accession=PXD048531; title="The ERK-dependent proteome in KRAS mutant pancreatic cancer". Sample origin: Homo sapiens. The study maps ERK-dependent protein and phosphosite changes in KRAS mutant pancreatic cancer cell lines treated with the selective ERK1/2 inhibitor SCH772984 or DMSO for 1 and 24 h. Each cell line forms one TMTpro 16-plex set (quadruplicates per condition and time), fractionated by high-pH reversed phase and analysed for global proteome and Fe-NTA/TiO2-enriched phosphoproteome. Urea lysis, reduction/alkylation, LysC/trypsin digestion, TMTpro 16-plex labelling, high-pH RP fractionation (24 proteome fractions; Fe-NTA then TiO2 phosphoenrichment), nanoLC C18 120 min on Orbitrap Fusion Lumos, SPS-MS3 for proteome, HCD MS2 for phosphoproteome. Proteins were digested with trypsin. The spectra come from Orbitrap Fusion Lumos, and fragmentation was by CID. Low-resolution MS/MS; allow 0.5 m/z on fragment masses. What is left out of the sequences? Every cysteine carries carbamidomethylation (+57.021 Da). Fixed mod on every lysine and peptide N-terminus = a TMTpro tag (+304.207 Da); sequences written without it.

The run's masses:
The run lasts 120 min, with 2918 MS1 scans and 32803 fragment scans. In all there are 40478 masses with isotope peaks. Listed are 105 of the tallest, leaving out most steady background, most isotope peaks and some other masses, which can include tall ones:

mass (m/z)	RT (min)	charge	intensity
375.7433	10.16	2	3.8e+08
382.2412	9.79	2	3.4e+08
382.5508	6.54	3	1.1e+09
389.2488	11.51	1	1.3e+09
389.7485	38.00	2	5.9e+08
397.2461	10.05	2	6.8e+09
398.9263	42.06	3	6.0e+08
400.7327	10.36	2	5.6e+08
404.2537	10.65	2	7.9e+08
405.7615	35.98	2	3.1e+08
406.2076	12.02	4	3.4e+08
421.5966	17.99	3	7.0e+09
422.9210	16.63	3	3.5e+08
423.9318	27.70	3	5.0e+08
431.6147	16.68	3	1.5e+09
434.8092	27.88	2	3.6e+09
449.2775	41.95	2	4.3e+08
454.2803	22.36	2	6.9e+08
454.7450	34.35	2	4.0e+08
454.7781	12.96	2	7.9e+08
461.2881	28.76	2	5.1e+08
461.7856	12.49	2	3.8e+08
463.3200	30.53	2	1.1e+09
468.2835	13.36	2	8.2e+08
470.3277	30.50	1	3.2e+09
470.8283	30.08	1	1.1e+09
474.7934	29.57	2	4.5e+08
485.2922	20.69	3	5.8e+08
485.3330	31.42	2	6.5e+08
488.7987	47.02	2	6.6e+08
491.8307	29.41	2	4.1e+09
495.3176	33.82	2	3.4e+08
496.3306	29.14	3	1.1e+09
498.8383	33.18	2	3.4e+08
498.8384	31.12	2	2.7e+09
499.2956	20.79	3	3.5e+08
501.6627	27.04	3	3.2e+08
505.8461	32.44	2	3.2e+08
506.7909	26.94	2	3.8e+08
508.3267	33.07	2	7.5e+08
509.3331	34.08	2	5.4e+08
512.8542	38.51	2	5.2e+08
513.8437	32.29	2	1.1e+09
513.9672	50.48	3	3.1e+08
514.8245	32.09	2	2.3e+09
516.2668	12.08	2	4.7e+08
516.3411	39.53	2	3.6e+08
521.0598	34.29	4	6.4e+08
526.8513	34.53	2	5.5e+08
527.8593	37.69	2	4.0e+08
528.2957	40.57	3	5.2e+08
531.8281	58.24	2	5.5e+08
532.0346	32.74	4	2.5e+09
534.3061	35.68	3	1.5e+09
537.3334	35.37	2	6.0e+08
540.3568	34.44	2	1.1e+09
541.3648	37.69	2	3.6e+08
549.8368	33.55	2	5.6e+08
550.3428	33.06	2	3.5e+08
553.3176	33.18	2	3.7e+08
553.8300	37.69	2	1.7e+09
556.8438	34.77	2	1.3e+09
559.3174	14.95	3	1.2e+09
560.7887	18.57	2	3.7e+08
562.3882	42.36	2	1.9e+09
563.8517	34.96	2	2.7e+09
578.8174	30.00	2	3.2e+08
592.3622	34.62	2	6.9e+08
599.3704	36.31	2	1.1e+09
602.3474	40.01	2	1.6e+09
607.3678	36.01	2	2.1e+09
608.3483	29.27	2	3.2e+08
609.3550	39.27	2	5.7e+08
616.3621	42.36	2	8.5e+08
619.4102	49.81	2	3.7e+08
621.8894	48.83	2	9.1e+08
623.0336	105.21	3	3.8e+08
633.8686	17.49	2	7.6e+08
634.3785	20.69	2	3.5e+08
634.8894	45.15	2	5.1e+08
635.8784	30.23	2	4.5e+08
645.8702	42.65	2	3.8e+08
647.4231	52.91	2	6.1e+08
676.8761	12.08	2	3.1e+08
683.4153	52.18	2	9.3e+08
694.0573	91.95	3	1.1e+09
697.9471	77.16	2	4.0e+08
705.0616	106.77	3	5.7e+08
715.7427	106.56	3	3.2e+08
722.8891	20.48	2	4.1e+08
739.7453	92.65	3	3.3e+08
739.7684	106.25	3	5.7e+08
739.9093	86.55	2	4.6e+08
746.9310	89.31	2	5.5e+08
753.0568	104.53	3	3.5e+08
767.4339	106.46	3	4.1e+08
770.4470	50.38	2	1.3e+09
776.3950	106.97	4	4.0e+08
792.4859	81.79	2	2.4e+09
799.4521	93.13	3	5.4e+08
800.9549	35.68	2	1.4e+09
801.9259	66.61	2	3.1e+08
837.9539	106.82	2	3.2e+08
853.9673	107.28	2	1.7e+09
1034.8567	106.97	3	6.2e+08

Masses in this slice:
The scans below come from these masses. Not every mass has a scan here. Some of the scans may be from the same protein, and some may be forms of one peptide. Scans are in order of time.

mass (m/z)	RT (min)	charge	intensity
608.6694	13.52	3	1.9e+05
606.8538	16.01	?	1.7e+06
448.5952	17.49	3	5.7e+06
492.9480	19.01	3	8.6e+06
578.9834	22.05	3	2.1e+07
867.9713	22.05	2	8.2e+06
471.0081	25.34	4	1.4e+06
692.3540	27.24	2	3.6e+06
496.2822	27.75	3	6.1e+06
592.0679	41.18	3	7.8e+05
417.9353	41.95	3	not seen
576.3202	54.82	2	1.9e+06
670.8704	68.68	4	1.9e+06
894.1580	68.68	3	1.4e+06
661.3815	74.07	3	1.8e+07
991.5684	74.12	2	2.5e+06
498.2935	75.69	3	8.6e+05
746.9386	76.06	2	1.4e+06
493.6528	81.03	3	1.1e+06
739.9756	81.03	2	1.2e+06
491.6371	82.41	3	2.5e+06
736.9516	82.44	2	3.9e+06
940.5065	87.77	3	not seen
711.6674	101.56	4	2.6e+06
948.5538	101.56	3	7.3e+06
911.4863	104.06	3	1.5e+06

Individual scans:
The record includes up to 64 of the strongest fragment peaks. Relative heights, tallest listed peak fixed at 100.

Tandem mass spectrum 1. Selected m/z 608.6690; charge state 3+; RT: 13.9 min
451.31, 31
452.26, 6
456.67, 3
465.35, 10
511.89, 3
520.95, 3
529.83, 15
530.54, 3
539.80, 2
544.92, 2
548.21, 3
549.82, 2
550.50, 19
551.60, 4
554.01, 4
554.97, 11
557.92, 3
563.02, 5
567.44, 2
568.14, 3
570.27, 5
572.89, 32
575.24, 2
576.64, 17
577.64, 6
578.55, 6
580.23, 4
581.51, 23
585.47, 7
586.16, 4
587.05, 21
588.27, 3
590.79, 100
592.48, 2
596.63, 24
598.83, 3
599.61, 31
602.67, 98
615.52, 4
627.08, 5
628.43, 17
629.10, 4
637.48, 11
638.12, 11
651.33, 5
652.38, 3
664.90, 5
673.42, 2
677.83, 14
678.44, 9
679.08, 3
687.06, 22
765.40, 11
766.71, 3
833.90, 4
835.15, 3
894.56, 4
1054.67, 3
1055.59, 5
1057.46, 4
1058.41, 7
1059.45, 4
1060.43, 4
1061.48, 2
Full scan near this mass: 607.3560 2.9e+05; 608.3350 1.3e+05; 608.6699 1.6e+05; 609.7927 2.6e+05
Explained peaks: y1+ +K at 451.31, y2+ +V at 550.50, y3+ +T at 651.33, y4+ +N at 765.40, y5+ +E at 894.56, y6++ +Q at 511.89, b2+ +QH at 570.27, b6++ at 465.35, b7+ +E at 1058.41, b7++ at 529.83, b8++ +N at 587.05, b9++ +T at 637.48, b9-H2O++ at 628.43, b10-H2O++ at 677.83, b10++ or y10-H2O++ at 687.06, parent-H2O+++ at 602.67, y1+ isotope at 452.26, y2+ isotope at 551.60, y3+ isotope at 652.38, b7+ isotope at 1059.45
Peptide call: QHSSGQENTVK isolated at M+1 (0.75) or anything else (0.25)
From: Zinc finger protein Rlf (RLF, Q13129), if the peptide is right

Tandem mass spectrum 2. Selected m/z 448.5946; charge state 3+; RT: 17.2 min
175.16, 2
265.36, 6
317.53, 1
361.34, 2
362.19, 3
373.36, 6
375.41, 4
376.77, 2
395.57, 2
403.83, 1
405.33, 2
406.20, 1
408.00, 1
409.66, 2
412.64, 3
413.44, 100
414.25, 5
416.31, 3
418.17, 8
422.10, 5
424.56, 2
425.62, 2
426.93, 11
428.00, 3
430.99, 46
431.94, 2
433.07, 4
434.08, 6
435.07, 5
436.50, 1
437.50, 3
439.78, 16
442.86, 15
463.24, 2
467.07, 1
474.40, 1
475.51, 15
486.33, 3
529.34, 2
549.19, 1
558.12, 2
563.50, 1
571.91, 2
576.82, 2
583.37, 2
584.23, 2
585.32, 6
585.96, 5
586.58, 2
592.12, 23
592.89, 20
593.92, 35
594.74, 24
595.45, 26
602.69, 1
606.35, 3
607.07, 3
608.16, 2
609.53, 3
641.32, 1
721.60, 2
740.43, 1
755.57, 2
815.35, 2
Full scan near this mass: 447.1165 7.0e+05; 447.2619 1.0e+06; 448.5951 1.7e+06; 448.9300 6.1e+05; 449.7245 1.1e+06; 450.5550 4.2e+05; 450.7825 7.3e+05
Explained peaks: nothing assigned
Peptide call: no confident match

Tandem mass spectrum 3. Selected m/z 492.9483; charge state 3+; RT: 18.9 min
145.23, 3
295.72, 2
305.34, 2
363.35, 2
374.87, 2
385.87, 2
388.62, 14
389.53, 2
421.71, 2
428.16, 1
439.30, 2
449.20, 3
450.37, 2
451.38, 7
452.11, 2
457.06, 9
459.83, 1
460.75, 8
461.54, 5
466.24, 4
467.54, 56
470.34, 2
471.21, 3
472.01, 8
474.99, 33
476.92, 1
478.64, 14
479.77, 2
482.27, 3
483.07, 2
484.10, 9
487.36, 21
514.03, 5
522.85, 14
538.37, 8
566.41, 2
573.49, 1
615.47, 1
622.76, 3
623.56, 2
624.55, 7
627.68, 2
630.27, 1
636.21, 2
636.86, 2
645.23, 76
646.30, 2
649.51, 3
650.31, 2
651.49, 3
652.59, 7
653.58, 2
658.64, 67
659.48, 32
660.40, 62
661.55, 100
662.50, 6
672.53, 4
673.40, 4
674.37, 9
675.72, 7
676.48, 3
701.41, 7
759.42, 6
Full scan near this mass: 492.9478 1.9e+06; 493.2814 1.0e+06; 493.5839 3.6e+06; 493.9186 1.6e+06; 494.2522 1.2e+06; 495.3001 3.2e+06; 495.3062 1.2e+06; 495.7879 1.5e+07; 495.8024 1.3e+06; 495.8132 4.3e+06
Explained peaks: y1+ +K at 451.38, y2+ +S at 538.37, y3+ +Y at 701.41, b4++ at 388.62, parent-H2O+++ at 487.36
Peptide call: REGEYSK (0.90)
From: Large ribosomal subunit protein uL14m (MRPL14, Q6P1L8)

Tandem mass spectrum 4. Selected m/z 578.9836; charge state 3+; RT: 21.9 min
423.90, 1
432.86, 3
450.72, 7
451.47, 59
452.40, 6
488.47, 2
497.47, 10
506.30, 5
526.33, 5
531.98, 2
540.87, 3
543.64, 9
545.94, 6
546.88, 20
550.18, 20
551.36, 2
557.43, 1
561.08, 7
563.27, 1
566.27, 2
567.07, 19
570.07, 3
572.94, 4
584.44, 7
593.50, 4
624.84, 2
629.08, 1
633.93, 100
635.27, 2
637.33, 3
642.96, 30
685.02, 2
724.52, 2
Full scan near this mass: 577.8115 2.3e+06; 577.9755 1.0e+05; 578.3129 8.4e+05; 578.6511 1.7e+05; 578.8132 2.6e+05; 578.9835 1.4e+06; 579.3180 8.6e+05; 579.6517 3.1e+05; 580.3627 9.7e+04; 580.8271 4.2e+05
Explained peaks: y1+ +K at 451.47, y3+ +SV at 637.33, b9++ at 593.50, b10++ +V at 642.96, b7-H2O++ at 497.47, b10-H2O++ at 633.93, b8++ or y2+ at 550.18, y1+ isotope at 452.40
Peptide call: STSQSSESSVK (0.90)
From: CDKN2A-interacting protein (CDKN2AIP, Q9NXV6)

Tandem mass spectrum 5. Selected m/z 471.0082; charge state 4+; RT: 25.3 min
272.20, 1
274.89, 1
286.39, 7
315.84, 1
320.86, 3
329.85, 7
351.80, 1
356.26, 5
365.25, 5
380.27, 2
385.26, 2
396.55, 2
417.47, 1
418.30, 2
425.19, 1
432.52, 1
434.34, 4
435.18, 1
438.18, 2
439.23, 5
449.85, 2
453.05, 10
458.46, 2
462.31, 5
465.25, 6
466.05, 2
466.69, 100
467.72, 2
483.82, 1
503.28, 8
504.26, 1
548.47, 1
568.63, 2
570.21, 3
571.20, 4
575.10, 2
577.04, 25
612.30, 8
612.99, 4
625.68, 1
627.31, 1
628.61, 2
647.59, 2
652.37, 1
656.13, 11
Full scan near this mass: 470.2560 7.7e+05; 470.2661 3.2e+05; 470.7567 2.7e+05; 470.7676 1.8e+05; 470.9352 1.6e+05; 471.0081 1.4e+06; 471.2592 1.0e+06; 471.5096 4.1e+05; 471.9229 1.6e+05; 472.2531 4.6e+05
Explained peaks: y6++ at 503.28, y7++ +F at 577.04, y8++ +A at 612.30, y9++ +S at 656.13, b2+ +EH at 571.20, b4++ +SA at 365.25, parent-H2O++++ at 466.69
Peptide call: EHSAFGDRPEK (0.95)
From: Protein transport protein Sec16A (SEC16A, O15027)

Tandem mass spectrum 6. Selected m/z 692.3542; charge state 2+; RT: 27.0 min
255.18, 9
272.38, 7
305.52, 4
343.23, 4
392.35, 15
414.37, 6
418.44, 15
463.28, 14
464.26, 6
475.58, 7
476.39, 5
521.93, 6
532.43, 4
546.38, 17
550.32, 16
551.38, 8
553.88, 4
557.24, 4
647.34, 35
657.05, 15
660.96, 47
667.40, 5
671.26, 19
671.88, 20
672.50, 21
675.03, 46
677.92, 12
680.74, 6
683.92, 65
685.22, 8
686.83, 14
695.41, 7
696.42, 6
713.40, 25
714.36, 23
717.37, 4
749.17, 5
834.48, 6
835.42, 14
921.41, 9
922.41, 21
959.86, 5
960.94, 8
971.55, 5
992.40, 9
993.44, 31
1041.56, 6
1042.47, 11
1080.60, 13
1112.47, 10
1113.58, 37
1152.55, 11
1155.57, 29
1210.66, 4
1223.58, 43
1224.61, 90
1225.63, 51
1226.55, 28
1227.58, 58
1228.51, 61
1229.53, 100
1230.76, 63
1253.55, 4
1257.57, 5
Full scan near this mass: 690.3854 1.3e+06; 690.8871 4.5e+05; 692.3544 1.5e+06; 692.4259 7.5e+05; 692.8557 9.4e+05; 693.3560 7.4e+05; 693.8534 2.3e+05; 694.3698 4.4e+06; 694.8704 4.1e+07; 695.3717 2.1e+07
Explained peaks: y2+ +PR at 272.38, y3+ +A at 343.23, y4+ +A at 414.37, y6+ +PC at 671.26, y7+ +Y at 834.48, y8+ +S at 921.41, y9+ +A at 992.40, b1+ +S at 392.35, b2+ +A at 463.28, b3+ +S at 550.32, b4+ +Y at 713.40, b7+ +PCA at 1041.56, b8+ +A at 1112.47, y2-NH3+ at 255.18, y5-NH3+ at 557.24, b3-H2O+ at 532.43, b4-H2O+ at 695.41, b3+ isotope at 551.38
Peptide call: SASYPCAAPR (0.90)
From: Autophagy-related protein 9A (ATG9A, Q7Z3C6)

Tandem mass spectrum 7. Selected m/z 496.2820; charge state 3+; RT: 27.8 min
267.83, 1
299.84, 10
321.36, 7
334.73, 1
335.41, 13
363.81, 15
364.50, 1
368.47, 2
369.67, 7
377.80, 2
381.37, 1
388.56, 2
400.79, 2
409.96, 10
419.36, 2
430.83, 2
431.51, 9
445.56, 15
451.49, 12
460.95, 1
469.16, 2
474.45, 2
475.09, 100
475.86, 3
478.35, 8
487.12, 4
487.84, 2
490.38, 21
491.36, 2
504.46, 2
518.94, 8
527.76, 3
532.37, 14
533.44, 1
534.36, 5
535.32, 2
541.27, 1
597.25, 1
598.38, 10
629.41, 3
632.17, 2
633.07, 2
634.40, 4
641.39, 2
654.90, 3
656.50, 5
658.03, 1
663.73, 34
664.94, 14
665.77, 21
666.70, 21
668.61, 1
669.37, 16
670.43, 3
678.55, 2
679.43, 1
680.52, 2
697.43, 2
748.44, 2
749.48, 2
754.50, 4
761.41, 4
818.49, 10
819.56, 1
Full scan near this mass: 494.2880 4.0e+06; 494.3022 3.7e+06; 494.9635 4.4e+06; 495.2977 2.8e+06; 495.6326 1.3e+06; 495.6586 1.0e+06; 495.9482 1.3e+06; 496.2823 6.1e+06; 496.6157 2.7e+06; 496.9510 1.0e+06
Explained peaks: y1+ +K at 451.49, y2+ +M(+15.99) at 598.38, y2++ at 299.84, y3+ +Y at 761.41, y4+ +G at 818.49, y4++ at 409.96, y5++ +H at 478.35, b2+ +NI at 532.37, b3+ +H at 669.37, b3++ at 335.41, b4++ +G at 363.81, b5++ +Y at 445.56, b6++ +M(+15.99) at 518.94, parent-H2O+++ at 490.38, b2+ isotope at 533.44, b3+ isotope at 670.43, y4+ isotope at 819.56
Peptide call: NIHGYM(+15.99)K (0.99)
From: DNA repair protein RAD50 (RAD50, Q92878)

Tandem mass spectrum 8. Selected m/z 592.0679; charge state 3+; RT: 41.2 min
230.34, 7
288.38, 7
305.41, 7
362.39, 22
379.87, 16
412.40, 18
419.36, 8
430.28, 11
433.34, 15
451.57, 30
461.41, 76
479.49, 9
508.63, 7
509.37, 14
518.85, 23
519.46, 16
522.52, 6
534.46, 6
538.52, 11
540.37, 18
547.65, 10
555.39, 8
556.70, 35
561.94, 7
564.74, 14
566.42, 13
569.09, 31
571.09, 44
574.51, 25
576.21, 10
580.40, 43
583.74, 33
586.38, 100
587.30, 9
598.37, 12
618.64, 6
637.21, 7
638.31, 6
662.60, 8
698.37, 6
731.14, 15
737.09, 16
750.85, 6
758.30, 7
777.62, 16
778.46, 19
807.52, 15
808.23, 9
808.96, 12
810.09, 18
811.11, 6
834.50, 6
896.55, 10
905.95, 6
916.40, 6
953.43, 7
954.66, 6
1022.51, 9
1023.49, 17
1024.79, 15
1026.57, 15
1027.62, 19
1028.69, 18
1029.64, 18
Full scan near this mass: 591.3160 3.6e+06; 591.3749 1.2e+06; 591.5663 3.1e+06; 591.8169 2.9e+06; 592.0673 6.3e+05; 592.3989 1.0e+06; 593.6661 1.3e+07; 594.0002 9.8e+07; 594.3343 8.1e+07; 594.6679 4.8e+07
Explained peaks: nothing assigned
Peptide call: not identified

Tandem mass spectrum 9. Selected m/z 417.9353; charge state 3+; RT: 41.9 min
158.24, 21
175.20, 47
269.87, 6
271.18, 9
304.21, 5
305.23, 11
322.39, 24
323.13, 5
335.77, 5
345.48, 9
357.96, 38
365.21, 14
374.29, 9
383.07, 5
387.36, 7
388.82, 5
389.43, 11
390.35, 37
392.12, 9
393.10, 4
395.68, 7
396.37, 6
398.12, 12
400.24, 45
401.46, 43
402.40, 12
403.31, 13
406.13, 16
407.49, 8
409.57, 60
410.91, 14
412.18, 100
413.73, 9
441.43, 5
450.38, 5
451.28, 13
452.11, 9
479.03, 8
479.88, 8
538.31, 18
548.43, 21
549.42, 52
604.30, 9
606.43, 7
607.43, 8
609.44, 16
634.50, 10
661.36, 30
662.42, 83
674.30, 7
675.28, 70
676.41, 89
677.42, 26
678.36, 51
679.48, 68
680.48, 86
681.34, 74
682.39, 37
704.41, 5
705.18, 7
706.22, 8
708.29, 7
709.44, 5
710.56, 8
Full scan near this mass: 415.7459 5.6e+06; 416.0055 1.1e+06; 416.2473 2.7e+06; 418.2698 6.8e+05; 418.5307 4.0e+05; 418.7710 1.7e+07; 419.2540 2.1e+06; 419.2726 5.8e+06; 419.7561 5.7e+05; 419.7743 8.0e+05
Explained peaks: y1+ +K at 451.28, y2+ +S at 538.31, y2++ at 269.87, y3+ +A at 609.44, y3++ at 305.23, y5++ +AP at 389.43, b4++ at 322.39, b5++ +A at 357.96, a1+ at 390.35, parent-H2O+++ at 412.18
Peptide call: LGAPASK (0.90)
From: Chitinase-3-like protein 1 (CHI3L1, P36222) (or a close relative)

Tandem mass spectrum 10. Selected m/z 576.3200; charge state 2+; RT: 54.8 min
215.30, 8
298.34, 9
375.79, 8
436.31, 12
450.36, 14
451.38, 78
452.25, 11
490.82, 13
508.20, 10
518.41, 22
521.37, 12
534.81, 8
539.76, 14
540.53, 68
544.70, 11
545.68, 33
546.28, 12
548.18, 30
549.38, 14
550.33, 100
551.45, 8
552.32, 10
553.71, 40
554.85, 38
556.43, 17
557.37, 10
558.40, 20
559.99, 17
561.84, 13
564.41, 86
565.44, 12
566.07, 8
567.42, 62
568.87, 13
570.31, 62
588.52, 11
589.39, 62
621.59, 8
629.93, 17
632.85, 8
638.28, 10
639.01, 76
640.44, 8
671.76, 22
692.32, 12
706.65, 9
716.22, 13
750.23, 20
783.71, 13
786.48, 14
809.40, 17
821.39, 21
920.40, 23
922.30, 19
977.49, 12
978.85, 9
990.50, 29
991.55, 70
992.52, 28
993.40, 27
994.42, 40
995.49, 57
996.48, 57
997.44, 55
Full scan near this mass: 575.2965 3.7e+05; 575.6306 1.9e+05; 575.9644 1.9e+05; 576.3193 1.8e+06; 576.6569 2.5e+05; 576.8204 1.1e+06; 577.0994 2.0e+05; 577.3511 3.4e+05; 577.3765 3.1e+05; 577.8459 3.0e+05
Explained peaks: y6+ at 716.22, b1+ +M at 436.31, b2+ +Q at 564.41, b3+ +W at 750.23, b4+ +A at 821.39, b5+ +V at 920.40, b6+ +G at 977.49, b2-H2O+ at 546.28, parent-H2O++ at 567.42, b2+ isotope at 565.44
Peptide call: MQWAVGR (0.90)
From: Sigma non-opioid intracellular receptor 1 (SIGMAR1, Q99720)

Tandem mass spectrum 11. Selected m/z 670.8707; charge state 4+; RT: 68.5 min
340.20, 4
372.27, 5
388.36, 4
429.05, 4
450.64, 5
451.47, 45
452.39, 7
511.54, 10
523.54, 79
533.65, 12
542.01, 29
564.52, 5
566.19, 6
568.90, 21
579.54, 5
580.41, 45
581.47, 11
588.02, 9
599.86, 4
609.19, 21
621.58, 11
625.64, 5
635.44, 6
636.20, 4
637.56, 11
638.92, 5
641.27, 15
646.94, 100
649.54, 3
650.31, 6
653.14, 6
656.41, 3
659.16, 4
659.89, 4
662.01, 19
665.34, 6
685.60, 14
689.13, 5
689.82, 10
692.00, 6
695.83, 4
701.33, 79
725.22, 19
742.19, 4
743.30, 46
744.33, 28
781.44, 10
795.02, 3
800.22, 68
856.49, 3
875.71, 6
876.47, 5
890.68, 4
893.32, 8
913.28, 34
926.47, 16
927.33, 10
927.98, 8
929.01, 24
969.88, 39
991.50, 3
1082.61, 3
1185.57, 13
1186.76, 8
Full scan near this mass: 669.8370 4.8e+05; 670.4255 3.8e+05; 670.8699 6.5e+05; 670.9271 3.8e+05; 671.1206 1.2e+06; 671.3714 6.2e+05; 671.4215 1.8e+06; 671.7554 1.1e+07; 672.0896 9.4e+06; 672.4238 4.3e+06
Explained peaks: y1+ +K at 451.47, y2+ +E at 580.41, y3+ +Y at 743.30, y3++ at 372.27, y4+ +L at 856.49, y6+ +PE at 1082.61, y6++ at 542.01, y8++ +ND at 656.41, b3+ +HAQ at 641.27, b7++ at 523.54, b9++ +PV at 621.58, b10++ +Q at 685.60, b12++ +ND at 800.22, b14++ +PE at 913.28, b15++ +L at 969.88, y1+ isotope at 452.39, y2+ isotope at 581.47, y3+ isotope at 744.33
Peptide call: HAQPPPIPVQNDPELYEK (0.99)
From: SR-related and CTD-associated factor 8 (SCAF8, Q9UPN6)

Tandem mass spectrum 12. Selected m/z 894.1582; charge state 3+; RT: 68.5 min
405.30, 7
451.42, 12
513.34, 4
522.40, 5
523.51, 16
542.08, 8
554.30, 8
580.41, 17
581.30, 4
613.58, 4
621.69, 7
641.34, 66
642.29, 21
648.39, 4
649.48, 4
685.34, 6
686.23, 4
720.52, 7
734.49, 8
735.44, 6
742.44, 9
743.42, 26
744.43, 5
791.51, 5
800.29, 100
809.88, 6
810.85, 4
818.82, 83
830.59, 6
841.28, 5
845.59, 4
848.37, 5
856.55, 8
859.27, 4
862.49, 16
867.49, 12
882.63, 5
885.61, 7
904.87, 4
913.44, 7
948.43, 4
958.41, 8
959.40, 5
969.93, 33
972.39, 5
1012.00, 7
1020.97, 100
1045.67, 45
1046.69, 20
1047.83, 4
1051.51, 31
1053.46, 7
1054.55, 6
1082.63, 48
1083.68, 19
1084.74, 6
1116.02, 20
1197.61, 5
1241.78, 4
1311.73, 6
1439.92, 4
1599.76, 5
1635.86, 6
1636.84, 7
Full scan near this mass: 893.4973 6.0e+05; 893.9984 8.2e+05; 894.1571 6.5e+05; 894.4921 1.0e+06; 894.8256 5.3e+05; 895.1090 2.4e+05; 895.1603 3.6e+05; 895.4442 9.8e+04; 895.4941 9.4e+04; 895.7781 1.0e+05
The same neutral mass as scan 11, at another charge and at about the same time. The peaks in common include that scan's b10++, b12++, b15++, y1+, y2+, y3+, y4+ and y6+.
Explained peaks: y1+ +K at 451.42, y2+ +E at 580.41, y3+ +Y at 743.42, y4+ +L at 856.55, y6+ +PE at 1082.63, y7+ +D at 1197.61, y8+ +N at 1311.73, y11+ +PVQ at 1635.86, y11++ at 818.82, y15++ at 1020.97, b2+ +HA at 513.34, b3+ +Q at 641.34, b7+ at 1045.67, b7++ at 523.51, b9+ +PV at 1241.78, b10++ +Q at 685.34, b11++ +N at 742.44, b12++ +D at 800.29, b15++ +PEL at 969.93, b16++ +Y at 1051.51, b17++ +E at 1116.02, y2+ isotope at 581.30, b3+ isotope at 642.29, y3+ isotope at 744.43, b7+ isotope at 1046.69, y6+ isotope at 1083.68, y11+ isotope at 1636.84
Peptide call: HAQPPPIPVQNDPELYEK (0.99)
From: SR-related and CTD-associated factor 8 (SCAF8, Q9UPN6)

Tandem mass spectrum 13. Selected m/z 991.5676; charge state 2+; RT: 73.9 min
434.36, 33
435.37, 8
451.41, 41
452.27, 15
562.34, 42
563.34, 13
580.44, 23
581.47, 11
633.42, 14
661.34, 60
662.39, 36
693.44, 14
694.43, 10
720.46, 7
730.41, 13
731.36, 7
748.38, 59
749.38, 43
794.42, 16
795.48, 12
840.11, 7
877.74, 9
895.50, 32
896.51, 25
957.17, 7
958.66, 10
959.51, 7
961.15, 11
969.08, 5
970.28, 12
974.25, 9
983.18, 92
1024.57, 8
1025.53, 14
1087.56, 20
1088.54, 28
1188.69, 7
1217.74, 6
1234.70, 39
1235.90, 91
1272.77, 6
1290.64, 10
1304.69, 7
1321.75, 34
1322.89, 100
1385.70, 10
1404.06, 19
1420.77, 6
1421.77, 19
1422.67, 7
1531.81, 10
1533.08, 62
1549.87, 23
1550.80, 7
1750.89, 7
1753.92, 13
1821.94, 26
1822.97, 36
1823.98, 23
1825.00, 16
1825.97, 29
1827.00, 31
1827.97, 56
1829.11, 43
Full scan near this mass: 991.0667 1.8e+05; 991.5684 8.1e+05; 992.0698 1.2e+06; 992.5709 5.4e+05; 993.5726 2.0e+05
Explained peaks: y1+ +K at 451.41, y2+ +E at 580.44, y3+ +L at 693.44, y4+ +T at 794.42, y5+ +T at 895.50, y6+ +E at 1024.57, y8+ +PL at 1234.70, y9+ +S at 1321.75, y10+ +V at 1420.77, b1+ +E at 434.36, b2+ +Q at 562.34, b3+ +V at 661.34, b4+ +S at 748.38, b6+ +PL at 958.66, b7+ +E at 1087.56, b8+ +T at 1188.69, b11+ +TLE at 1531.81, y8-NH3+ at 1217.74, y9-NH3+ at 1304.69, b4-H2O+ at 730.41, b9-NH3+ at 1272.77, b10-NH3+ at 1385.70, a3+ at 633.42, a4+ at 720.46, b1+ isotope at 435.37, y1+ isotope at 452.27, y2+ isotope at 581.47, b6+ isotope at 959.51
Peptide call: EQVSPLETTLEK (0.99)
From: DNA repair protein RAD50 (RAD50, Q92878)

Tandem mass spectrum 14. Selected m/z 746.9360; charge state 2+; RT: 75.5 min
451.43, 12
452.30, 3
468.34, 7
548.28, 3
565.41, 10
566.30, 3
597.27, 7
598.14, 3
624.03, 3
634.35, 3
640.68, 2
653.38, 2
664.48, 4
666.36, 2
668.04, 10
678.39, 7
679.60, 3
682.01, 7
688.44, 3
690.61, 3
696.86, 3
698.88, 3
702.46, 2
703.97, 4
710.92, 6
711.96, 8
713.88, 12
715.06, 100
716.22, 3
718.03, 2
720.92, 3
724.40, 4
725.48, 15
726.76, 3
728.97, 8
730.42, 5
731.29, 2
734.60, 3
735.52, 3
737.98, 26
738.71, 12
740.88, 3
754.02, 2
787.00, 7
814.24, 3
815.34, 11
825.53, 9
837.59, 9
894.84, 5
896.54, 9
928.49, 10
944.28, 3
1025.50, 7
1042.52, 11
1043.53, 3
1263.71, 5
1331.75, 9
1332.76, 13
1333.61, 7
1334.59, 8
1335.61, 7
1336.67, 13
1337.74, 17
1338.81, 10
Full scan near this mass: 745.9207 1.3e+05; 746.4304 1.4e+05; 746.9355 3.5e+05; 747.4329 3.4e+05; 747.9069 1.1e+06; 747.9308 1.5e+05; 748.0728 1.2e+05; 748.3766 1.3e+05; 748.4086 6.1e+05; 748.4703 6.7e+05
Explained peaks: y1+ +K at 451.43, y2+ +N at 565.41, y3+ +L at 678.39, y4+ +F at 825.53, y5+ +A at 896.54, b1+ +Y at 468.34, b2+ +E at 597.27, b4+ +AF at 815.34, b5+ +L at 928.49, b6+ +N at 1042.52, y2-NH3+ at 548.28, parent-H2O++ at 737.98, parent-NH3++ at 738.71, y1+ isotope at 452.30, y2+ isotope at 566.30, b2+ isotope at 598.14, b6+ isotope at 1043.53
Peptide call: YEAFLNK (0.99)
From: Serine/threonine-protein kinase TBK1 (TBK1, Q9UHD2)

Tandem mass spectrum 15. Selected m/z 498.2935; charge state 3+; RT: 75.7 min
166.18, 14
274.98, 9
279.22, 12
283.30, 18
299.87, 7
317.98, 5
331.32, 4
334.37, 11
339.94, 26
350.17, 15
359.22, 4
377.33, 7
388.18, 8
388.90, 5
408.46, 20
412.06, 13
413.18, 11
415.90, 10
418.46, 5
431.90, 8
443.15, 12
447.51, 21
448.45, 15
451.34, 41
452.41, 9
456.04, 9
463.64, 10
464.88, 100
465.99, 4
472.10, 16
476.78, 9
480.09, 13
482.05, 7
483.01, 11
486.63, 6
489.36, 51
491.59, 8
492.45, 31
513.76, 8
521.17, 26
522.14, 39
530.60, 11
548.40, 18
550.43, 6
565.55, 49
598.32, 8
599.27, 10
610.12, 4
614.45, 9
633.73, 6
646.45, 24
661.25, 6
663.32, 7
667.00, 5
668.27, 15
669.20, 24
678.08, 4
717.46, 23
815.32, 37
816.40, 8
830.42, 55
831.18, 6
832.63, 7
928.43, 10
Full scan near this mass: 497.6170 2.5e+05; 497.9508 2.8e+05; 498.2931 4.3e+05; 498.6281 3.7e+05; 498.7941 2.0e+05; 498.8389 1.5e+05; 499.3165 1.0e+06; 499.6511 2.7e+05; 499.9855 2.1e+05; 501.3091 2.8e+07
The same neutral mass as scan 14, at another charge and at about the same time. Recurring here: that scan's b4+, b5+, y1+ and y2+.
Explained peaks: y1+ +K at 451.34, y2+ +N at 565.55, y2++ at 283.30, y3++ +L at 339.94, b3+ +YEA at 668.27, b4+ +F at 815.32, b4++ at 408.46, b5+ +L at 928.43, b5++ at 464.88, b6++ +N at 522.14, y2-NH3+ at 548.40, parent-H2O+++ at 492.45, y1+ isotope at 452.41, b4+ isotope at 816.40
Peptide call: YEAFLNK (0.99)
From: Serine/threonine-protein kinase TBK1 (TBK1, Q9UHD2)

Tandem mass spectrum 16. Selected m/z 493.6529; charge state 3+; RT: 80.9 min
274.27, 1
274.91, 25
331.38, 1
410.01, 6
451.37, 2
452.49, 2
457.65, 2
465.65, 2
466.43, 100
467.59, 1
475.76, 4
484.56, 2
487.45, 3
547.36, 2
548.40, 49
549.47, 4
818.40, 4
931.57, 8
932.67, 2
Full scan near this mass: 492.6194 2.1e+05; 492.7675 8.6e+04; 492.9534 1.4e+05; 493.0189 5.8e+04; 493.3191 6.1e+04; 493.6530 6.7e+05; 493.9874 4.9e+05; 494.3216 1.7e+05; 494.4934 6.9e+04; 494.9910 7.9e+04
Explained peaks: y1+ +K at 451.37, y2+ +P at 548.40, y2++ at 274.91, y6+ at 932.67, b2+ +EL at 547.36, b5+ +GTL at 818.40, b5++ at 410.01, b6+ +I at 931.57, b6++ at 466.43, y2+ isotope at 549.47
Peptide call: ELGTLIPK (0.99)
From: Transcription factor E3 (TFE3, P19532) (or a close relative)

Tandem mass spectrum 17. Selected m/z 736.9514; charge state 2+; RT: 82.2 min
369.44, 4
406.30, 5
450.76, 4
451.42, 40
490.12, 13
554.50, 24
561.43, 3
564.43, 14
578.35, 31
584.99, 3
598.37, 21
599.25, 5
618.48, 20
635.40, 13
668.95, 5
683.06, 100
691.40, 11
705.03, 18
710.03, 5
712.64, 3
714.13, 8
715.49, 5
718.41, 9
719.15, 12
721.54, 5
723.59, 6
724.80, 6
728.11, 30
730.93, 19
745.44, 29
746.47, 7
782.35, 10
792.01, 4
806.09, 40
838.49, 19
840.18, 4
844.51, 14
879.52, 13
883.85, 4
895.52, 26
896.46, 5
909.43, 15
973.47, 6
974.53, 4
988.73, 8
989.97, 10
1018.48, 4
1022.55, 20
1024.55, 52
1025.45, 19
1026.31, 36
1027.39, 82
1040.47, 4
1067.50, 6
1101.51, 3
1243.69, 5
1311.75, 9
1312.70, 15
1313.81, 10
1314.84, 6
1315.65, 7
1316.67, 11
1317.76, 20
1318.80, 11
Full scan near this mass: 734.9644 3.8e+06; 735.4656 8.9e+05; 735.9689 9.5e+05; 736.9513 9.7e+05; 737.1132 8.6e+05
Explained peaks: y1+ +K at 451.42, y2+ +I at 564.43, y3+ +A at 635.40, y4+ +F at 782.35, y5+ +L at 895.52, y7+ +GD at 1067.50, b1+ +T at 406.30, b3+ +GD at 578.35, b4+ +L at 691.40, b5+ +F at 838.49, b6+ +A at 909.43, b7+ +I at 1022.55, y3-NH3+ at 618.48, parent-H2O++ at 728.11, y5+ isotope at 896.46
Peptide call: TGDLFAIK (0.99)
From: Serine/threonine-protein kinase TBK1 (TBK1, Q9UHD2)

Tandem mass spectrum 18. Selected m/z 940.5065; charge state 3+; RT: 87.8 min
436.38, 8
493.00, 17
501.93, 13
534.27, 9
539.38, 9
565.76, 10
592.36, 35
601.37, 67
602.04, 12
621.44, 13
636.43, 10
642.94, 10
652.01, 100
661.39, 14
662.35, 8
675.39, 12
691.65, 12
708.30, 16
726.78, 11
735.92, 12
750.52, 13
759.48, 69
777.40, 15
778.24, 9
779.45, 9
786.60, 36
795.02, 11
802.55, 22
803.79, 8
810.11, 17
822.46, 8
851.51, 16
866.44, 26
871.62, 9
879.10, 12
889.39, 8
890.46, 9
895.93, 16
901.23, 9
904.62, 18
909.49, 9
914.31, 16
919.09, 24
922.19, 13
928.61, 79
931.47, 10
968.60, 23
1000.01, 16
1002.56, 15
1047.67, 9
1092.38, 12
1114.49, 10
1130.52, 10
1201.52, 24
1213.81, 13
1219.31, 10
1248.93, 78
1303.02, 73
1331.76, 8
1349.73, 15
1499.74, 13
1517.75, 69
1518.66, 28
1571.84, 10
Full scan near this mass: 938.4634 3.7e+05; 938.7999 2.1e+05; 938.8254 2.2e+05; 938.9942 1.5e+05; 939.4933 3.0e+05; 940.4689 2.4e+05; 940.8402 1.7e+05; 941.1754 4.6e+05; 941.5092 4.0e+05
Explained peaks: y6+ at 534.27, y7+ +S at 621.44, y8+ +S at 708.30, y10+ +SA at 866.44, y15+ at 1349.73, y15++ at 675.39, y17+ +PA at 1517.75, y17++ at 759.48, y18++ +T at 810.11, y20++ +QA at 909.49, y24++ at 1114.49, b3+ +SSL at 592.36, b5+ +PI at 802.55, b7+ +SL at 1002.56, b9++ +QA at 601.37, b10++ +T at 652.01, b13+ +PAT at 1571.84, b13++ at 786.60, y17-H2O+ at 1499.74, y17-H2O++ at 750.52, b6-H2O+ at 871.62, b17-H2O++ at 968.60, b19-H2O++ at 1047.67, b23-H2O++ at 1213.81, a4+ at 661.39, y17+ isotope at 1518.66
Peptide call: SSLPISLQATPATPATLSASSSAGGSR (0.99)
From: Transcription factor E3 (TFE3, P19532)

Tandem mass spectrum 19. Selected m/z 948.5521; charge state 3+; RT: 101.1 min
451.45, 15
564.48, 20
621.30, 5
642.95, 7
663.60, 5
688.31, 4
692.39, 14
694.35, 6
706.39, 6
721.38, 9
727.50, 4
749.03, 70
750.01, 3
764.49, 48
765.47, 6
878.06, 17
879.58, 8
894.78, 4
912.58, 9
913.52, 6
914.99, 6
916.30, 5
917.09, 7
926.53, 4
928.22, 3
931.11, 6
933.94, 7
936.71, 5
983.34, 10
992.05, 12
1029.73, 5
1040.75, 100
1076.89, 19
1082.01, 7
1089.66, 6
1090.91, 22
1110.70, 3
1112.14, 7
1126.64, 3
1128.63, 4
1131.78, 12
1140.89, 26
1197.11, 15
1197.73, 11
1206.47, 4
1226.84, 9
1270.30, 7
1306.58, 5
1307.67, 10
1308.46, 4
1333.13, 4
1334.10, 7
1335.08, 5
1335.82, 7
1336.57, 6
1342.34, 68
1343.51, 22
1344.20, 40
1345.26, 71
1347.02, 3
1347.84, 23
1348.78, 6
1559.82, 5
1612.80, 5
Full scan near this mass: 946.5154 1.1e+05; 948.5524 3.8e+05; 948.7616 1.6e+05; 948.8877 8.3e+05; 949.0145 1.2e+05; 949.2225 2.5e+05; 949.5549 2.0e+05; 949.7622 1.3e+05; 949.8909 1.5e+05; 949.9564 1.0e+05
Explained peaks: y1+ +K at 451.45, y2+ +L at 564.48, y3+ +V at 663.60, y4+ +T at 764.49, y5+ +D at 879.58, y7+ +PL at 1089.66, y10+ +SGN at 1347.84, y12+ +PD at 1559.82, y14++ +IR at 914.99, y17++ +PLI at 1076.89, y18++ +A at 1112.14, y20++ +TQ at 1226.84, b3+ +STQ at 621.30, b4+ +A at 692.39, b8+ at 1128.63, b9++ +R at 642.95, b11++ +PD at 749.03, b14++ +SGN at 878.06, b15++ +P at 926.53, b16++ +L at 983.34, b17++ +D at 1040.75, b18++ +T at 1090.91, b19++ +V at 1140.89, b20++ +L at 1197.11, b8-H2O+ at 1110.70, b19-H2O++ at 1131.78, y4+ isotope at 765.47, y10+ isotope at 1348.78
Peptide call: STQAPLIIRPDSGNPLDTVLK (0.99)
From: Nicotinamide phosphoribosyltransferase (NAMPT, P43490)

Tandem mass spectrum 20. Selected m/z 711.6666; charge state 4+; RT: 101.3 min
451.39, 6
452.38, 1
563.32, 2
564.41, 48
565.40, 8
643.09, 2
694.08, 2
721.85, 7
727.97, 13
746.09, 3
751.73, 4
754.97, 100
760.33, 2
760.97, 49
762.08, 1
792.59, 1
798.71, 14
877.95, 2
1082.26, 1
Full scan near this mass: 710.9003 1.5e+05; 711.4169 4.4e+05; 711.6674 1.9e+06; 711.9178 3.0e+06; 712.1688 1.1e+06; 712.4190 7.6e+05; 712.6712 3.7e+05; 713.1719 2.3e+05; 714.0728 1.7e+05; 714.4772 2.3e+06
The same neutral mass as scan 19, in a different charge state and at about the same time. Recurring here: that scan's b9++, y1+ and y2+.
Explained peaks: y1+ +K at 451.39, y2+ +L at 564.41, b9++ at 643.09, y1+ isotope at 452.38, y2+ isotope at 565.40
Peptide call: STQAPLIIRPDSGNPLDTVLK (0.90)
From: Nicotinamide phosphoribosyltransferase (NAMPT, P43490)

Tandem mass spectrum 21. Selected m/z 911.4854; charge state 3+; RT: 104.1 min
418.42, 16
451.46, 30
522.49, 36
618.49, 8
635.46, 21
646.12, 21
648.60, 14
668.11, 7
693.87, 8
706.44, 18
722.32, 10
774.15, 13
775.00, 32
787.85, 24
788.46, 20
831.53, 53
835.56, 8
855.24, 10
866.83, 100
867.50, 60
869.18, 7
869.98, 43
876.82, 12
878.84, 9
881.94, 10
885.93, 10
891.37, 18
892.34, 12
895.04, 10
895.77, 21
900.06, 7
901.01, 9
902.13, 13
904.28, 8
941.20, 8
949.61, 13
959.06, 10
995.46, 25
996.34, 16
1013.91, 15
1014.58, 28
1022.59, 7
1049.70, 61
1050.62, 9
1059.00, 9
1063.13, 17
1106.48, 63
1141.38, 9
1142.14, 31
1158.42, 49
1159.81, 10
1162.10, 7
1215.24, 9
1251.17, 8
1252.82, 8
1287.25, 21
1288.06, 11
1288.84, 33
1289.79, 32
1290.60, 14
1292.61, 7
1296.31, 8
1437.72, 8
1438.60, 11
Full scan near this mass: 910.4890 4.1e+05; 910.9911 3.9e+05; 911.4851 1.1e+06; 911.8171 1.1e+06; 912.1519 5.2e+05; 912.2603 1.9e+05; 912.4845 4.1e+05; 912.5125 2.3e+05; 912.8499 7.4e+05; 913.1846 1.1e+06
Explained peaks: y1+ +K at 451.46, y2+ +A at 522.49, y3+ +I at 635.46, y4+ +A at 706.44, y5+ +E at 835.56, y6+ +C at 995.46, y8++ +HY at 648.60, y9++ +F at 722.32, b10++ at 646.12, b11+ +F at 1437.72, b12++ +H at 787.85, b14++ +YC at 949.61, b15++ +E at 1013.91, b16++ +A at 1049.70, b17++ +I at 1106.48, b1+ or y5++ at 418.42, b3+ or y3-NH3+ at 618.49, y7+ or y18++ at 1158.42, y6+ isotope at 996.34
Peptide call: LAEMGLATQAFHYCEAIAK (0.99)
From: Protein transport protein Sec16A (SEC16A, O15027)

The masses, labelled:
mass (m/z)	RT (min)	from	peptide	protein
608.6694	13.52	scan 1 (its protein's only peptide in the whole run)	QHSSGQENTVK isolated at M+1 (uncertain)	RLF, if the peptide is right (rests on one peptide)
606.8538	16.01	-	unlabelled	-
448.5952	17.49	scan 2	unlabelled	-
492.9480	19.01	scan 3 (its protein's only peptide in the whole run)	REGEYSK	MRPL14 (rests on one peptide)
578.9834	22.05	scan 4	STSQSSESSVK	CDKN2AIP
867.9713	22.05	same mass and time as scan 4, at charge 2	STSQSSESSVK	CDKN2AIP
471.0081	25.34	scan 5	EHSAFGDRPEK	SEC16A
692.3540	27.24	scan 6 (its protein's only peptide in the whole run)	SASYPCAAPR	ATG9A (rests on one peptide)
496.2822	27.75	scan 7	NIHGYM(+15.99)K	RAD50
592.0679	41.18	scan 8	unlabelled	-
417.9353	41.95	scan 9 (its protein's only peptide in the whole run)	LGAPASK	CHI3L1 (or a close relative) (rests on one peptide)
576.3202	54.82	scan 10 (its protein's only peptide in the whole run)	MQWAVGR	SIGMAR1 (rests on one peptide)
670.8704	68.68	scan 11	HAQPPPIPVQNDPELYEK	SCAF8
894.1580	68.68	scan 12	HAQPPPIPVQNDPELYEK	SCAF8
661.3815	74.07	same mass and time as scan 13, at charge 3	EQVSPLETTLEK	RAD50
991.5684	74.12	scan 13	EQVSPLETTLEK	RAD50
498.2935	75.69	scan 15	YEAFLNK	TBK1
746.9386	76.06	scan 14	YEAFLNK	TBK1
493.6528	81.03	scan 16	ELGTLIPK	TFE3 (or a close relative)
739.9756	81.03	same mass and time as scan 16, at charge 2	ELGTLIPK	TFE3 (or a close relative)
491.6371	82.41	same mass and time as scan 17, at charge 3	TGDLFAIK	TBK1
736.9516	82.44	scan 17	TGDLFAIK	TBK1
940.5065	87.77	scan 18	SSLPISLQATPATPATLSASSSAGGSR	TFE3
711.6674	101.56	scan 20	STQAPLIIRPDSGNPLDTVLK	NAMPT
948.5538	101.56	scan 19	STQAPLIIRPDSGNPLDTVLK	NAMPT
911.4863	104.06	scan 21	LAEMGLATQAFHYCEAIAK	SEC16A

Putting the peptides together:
- Scans 5 and 21: 2 peptides of Protein transport protein Sec16A (SEC16A, O15027). These scans cover residues 1303-1313 and 1813-1831 of its 2357 residues.
- Scans 7 and 13: 2 peptides of DNA repair protein RAD50 (RAD50, Q92878). These scans cover residues 910-921 and 953-959 of its 1312 residues.
- Scans 14, 15 and 17: 2 peptides of Serine/threonine-protein kinase TBK1 (TBK1, Q9UHD2). These scans cover residues 31-38 and 609-615 of its 729 residues.
- Scans 16 and 18: 2 peptides of Transcription factor E3 (TFE3, P19532). These scans cover residues 76-102 and 368-375 of its 575 residues. 1 of the peptides could also come from a close relative.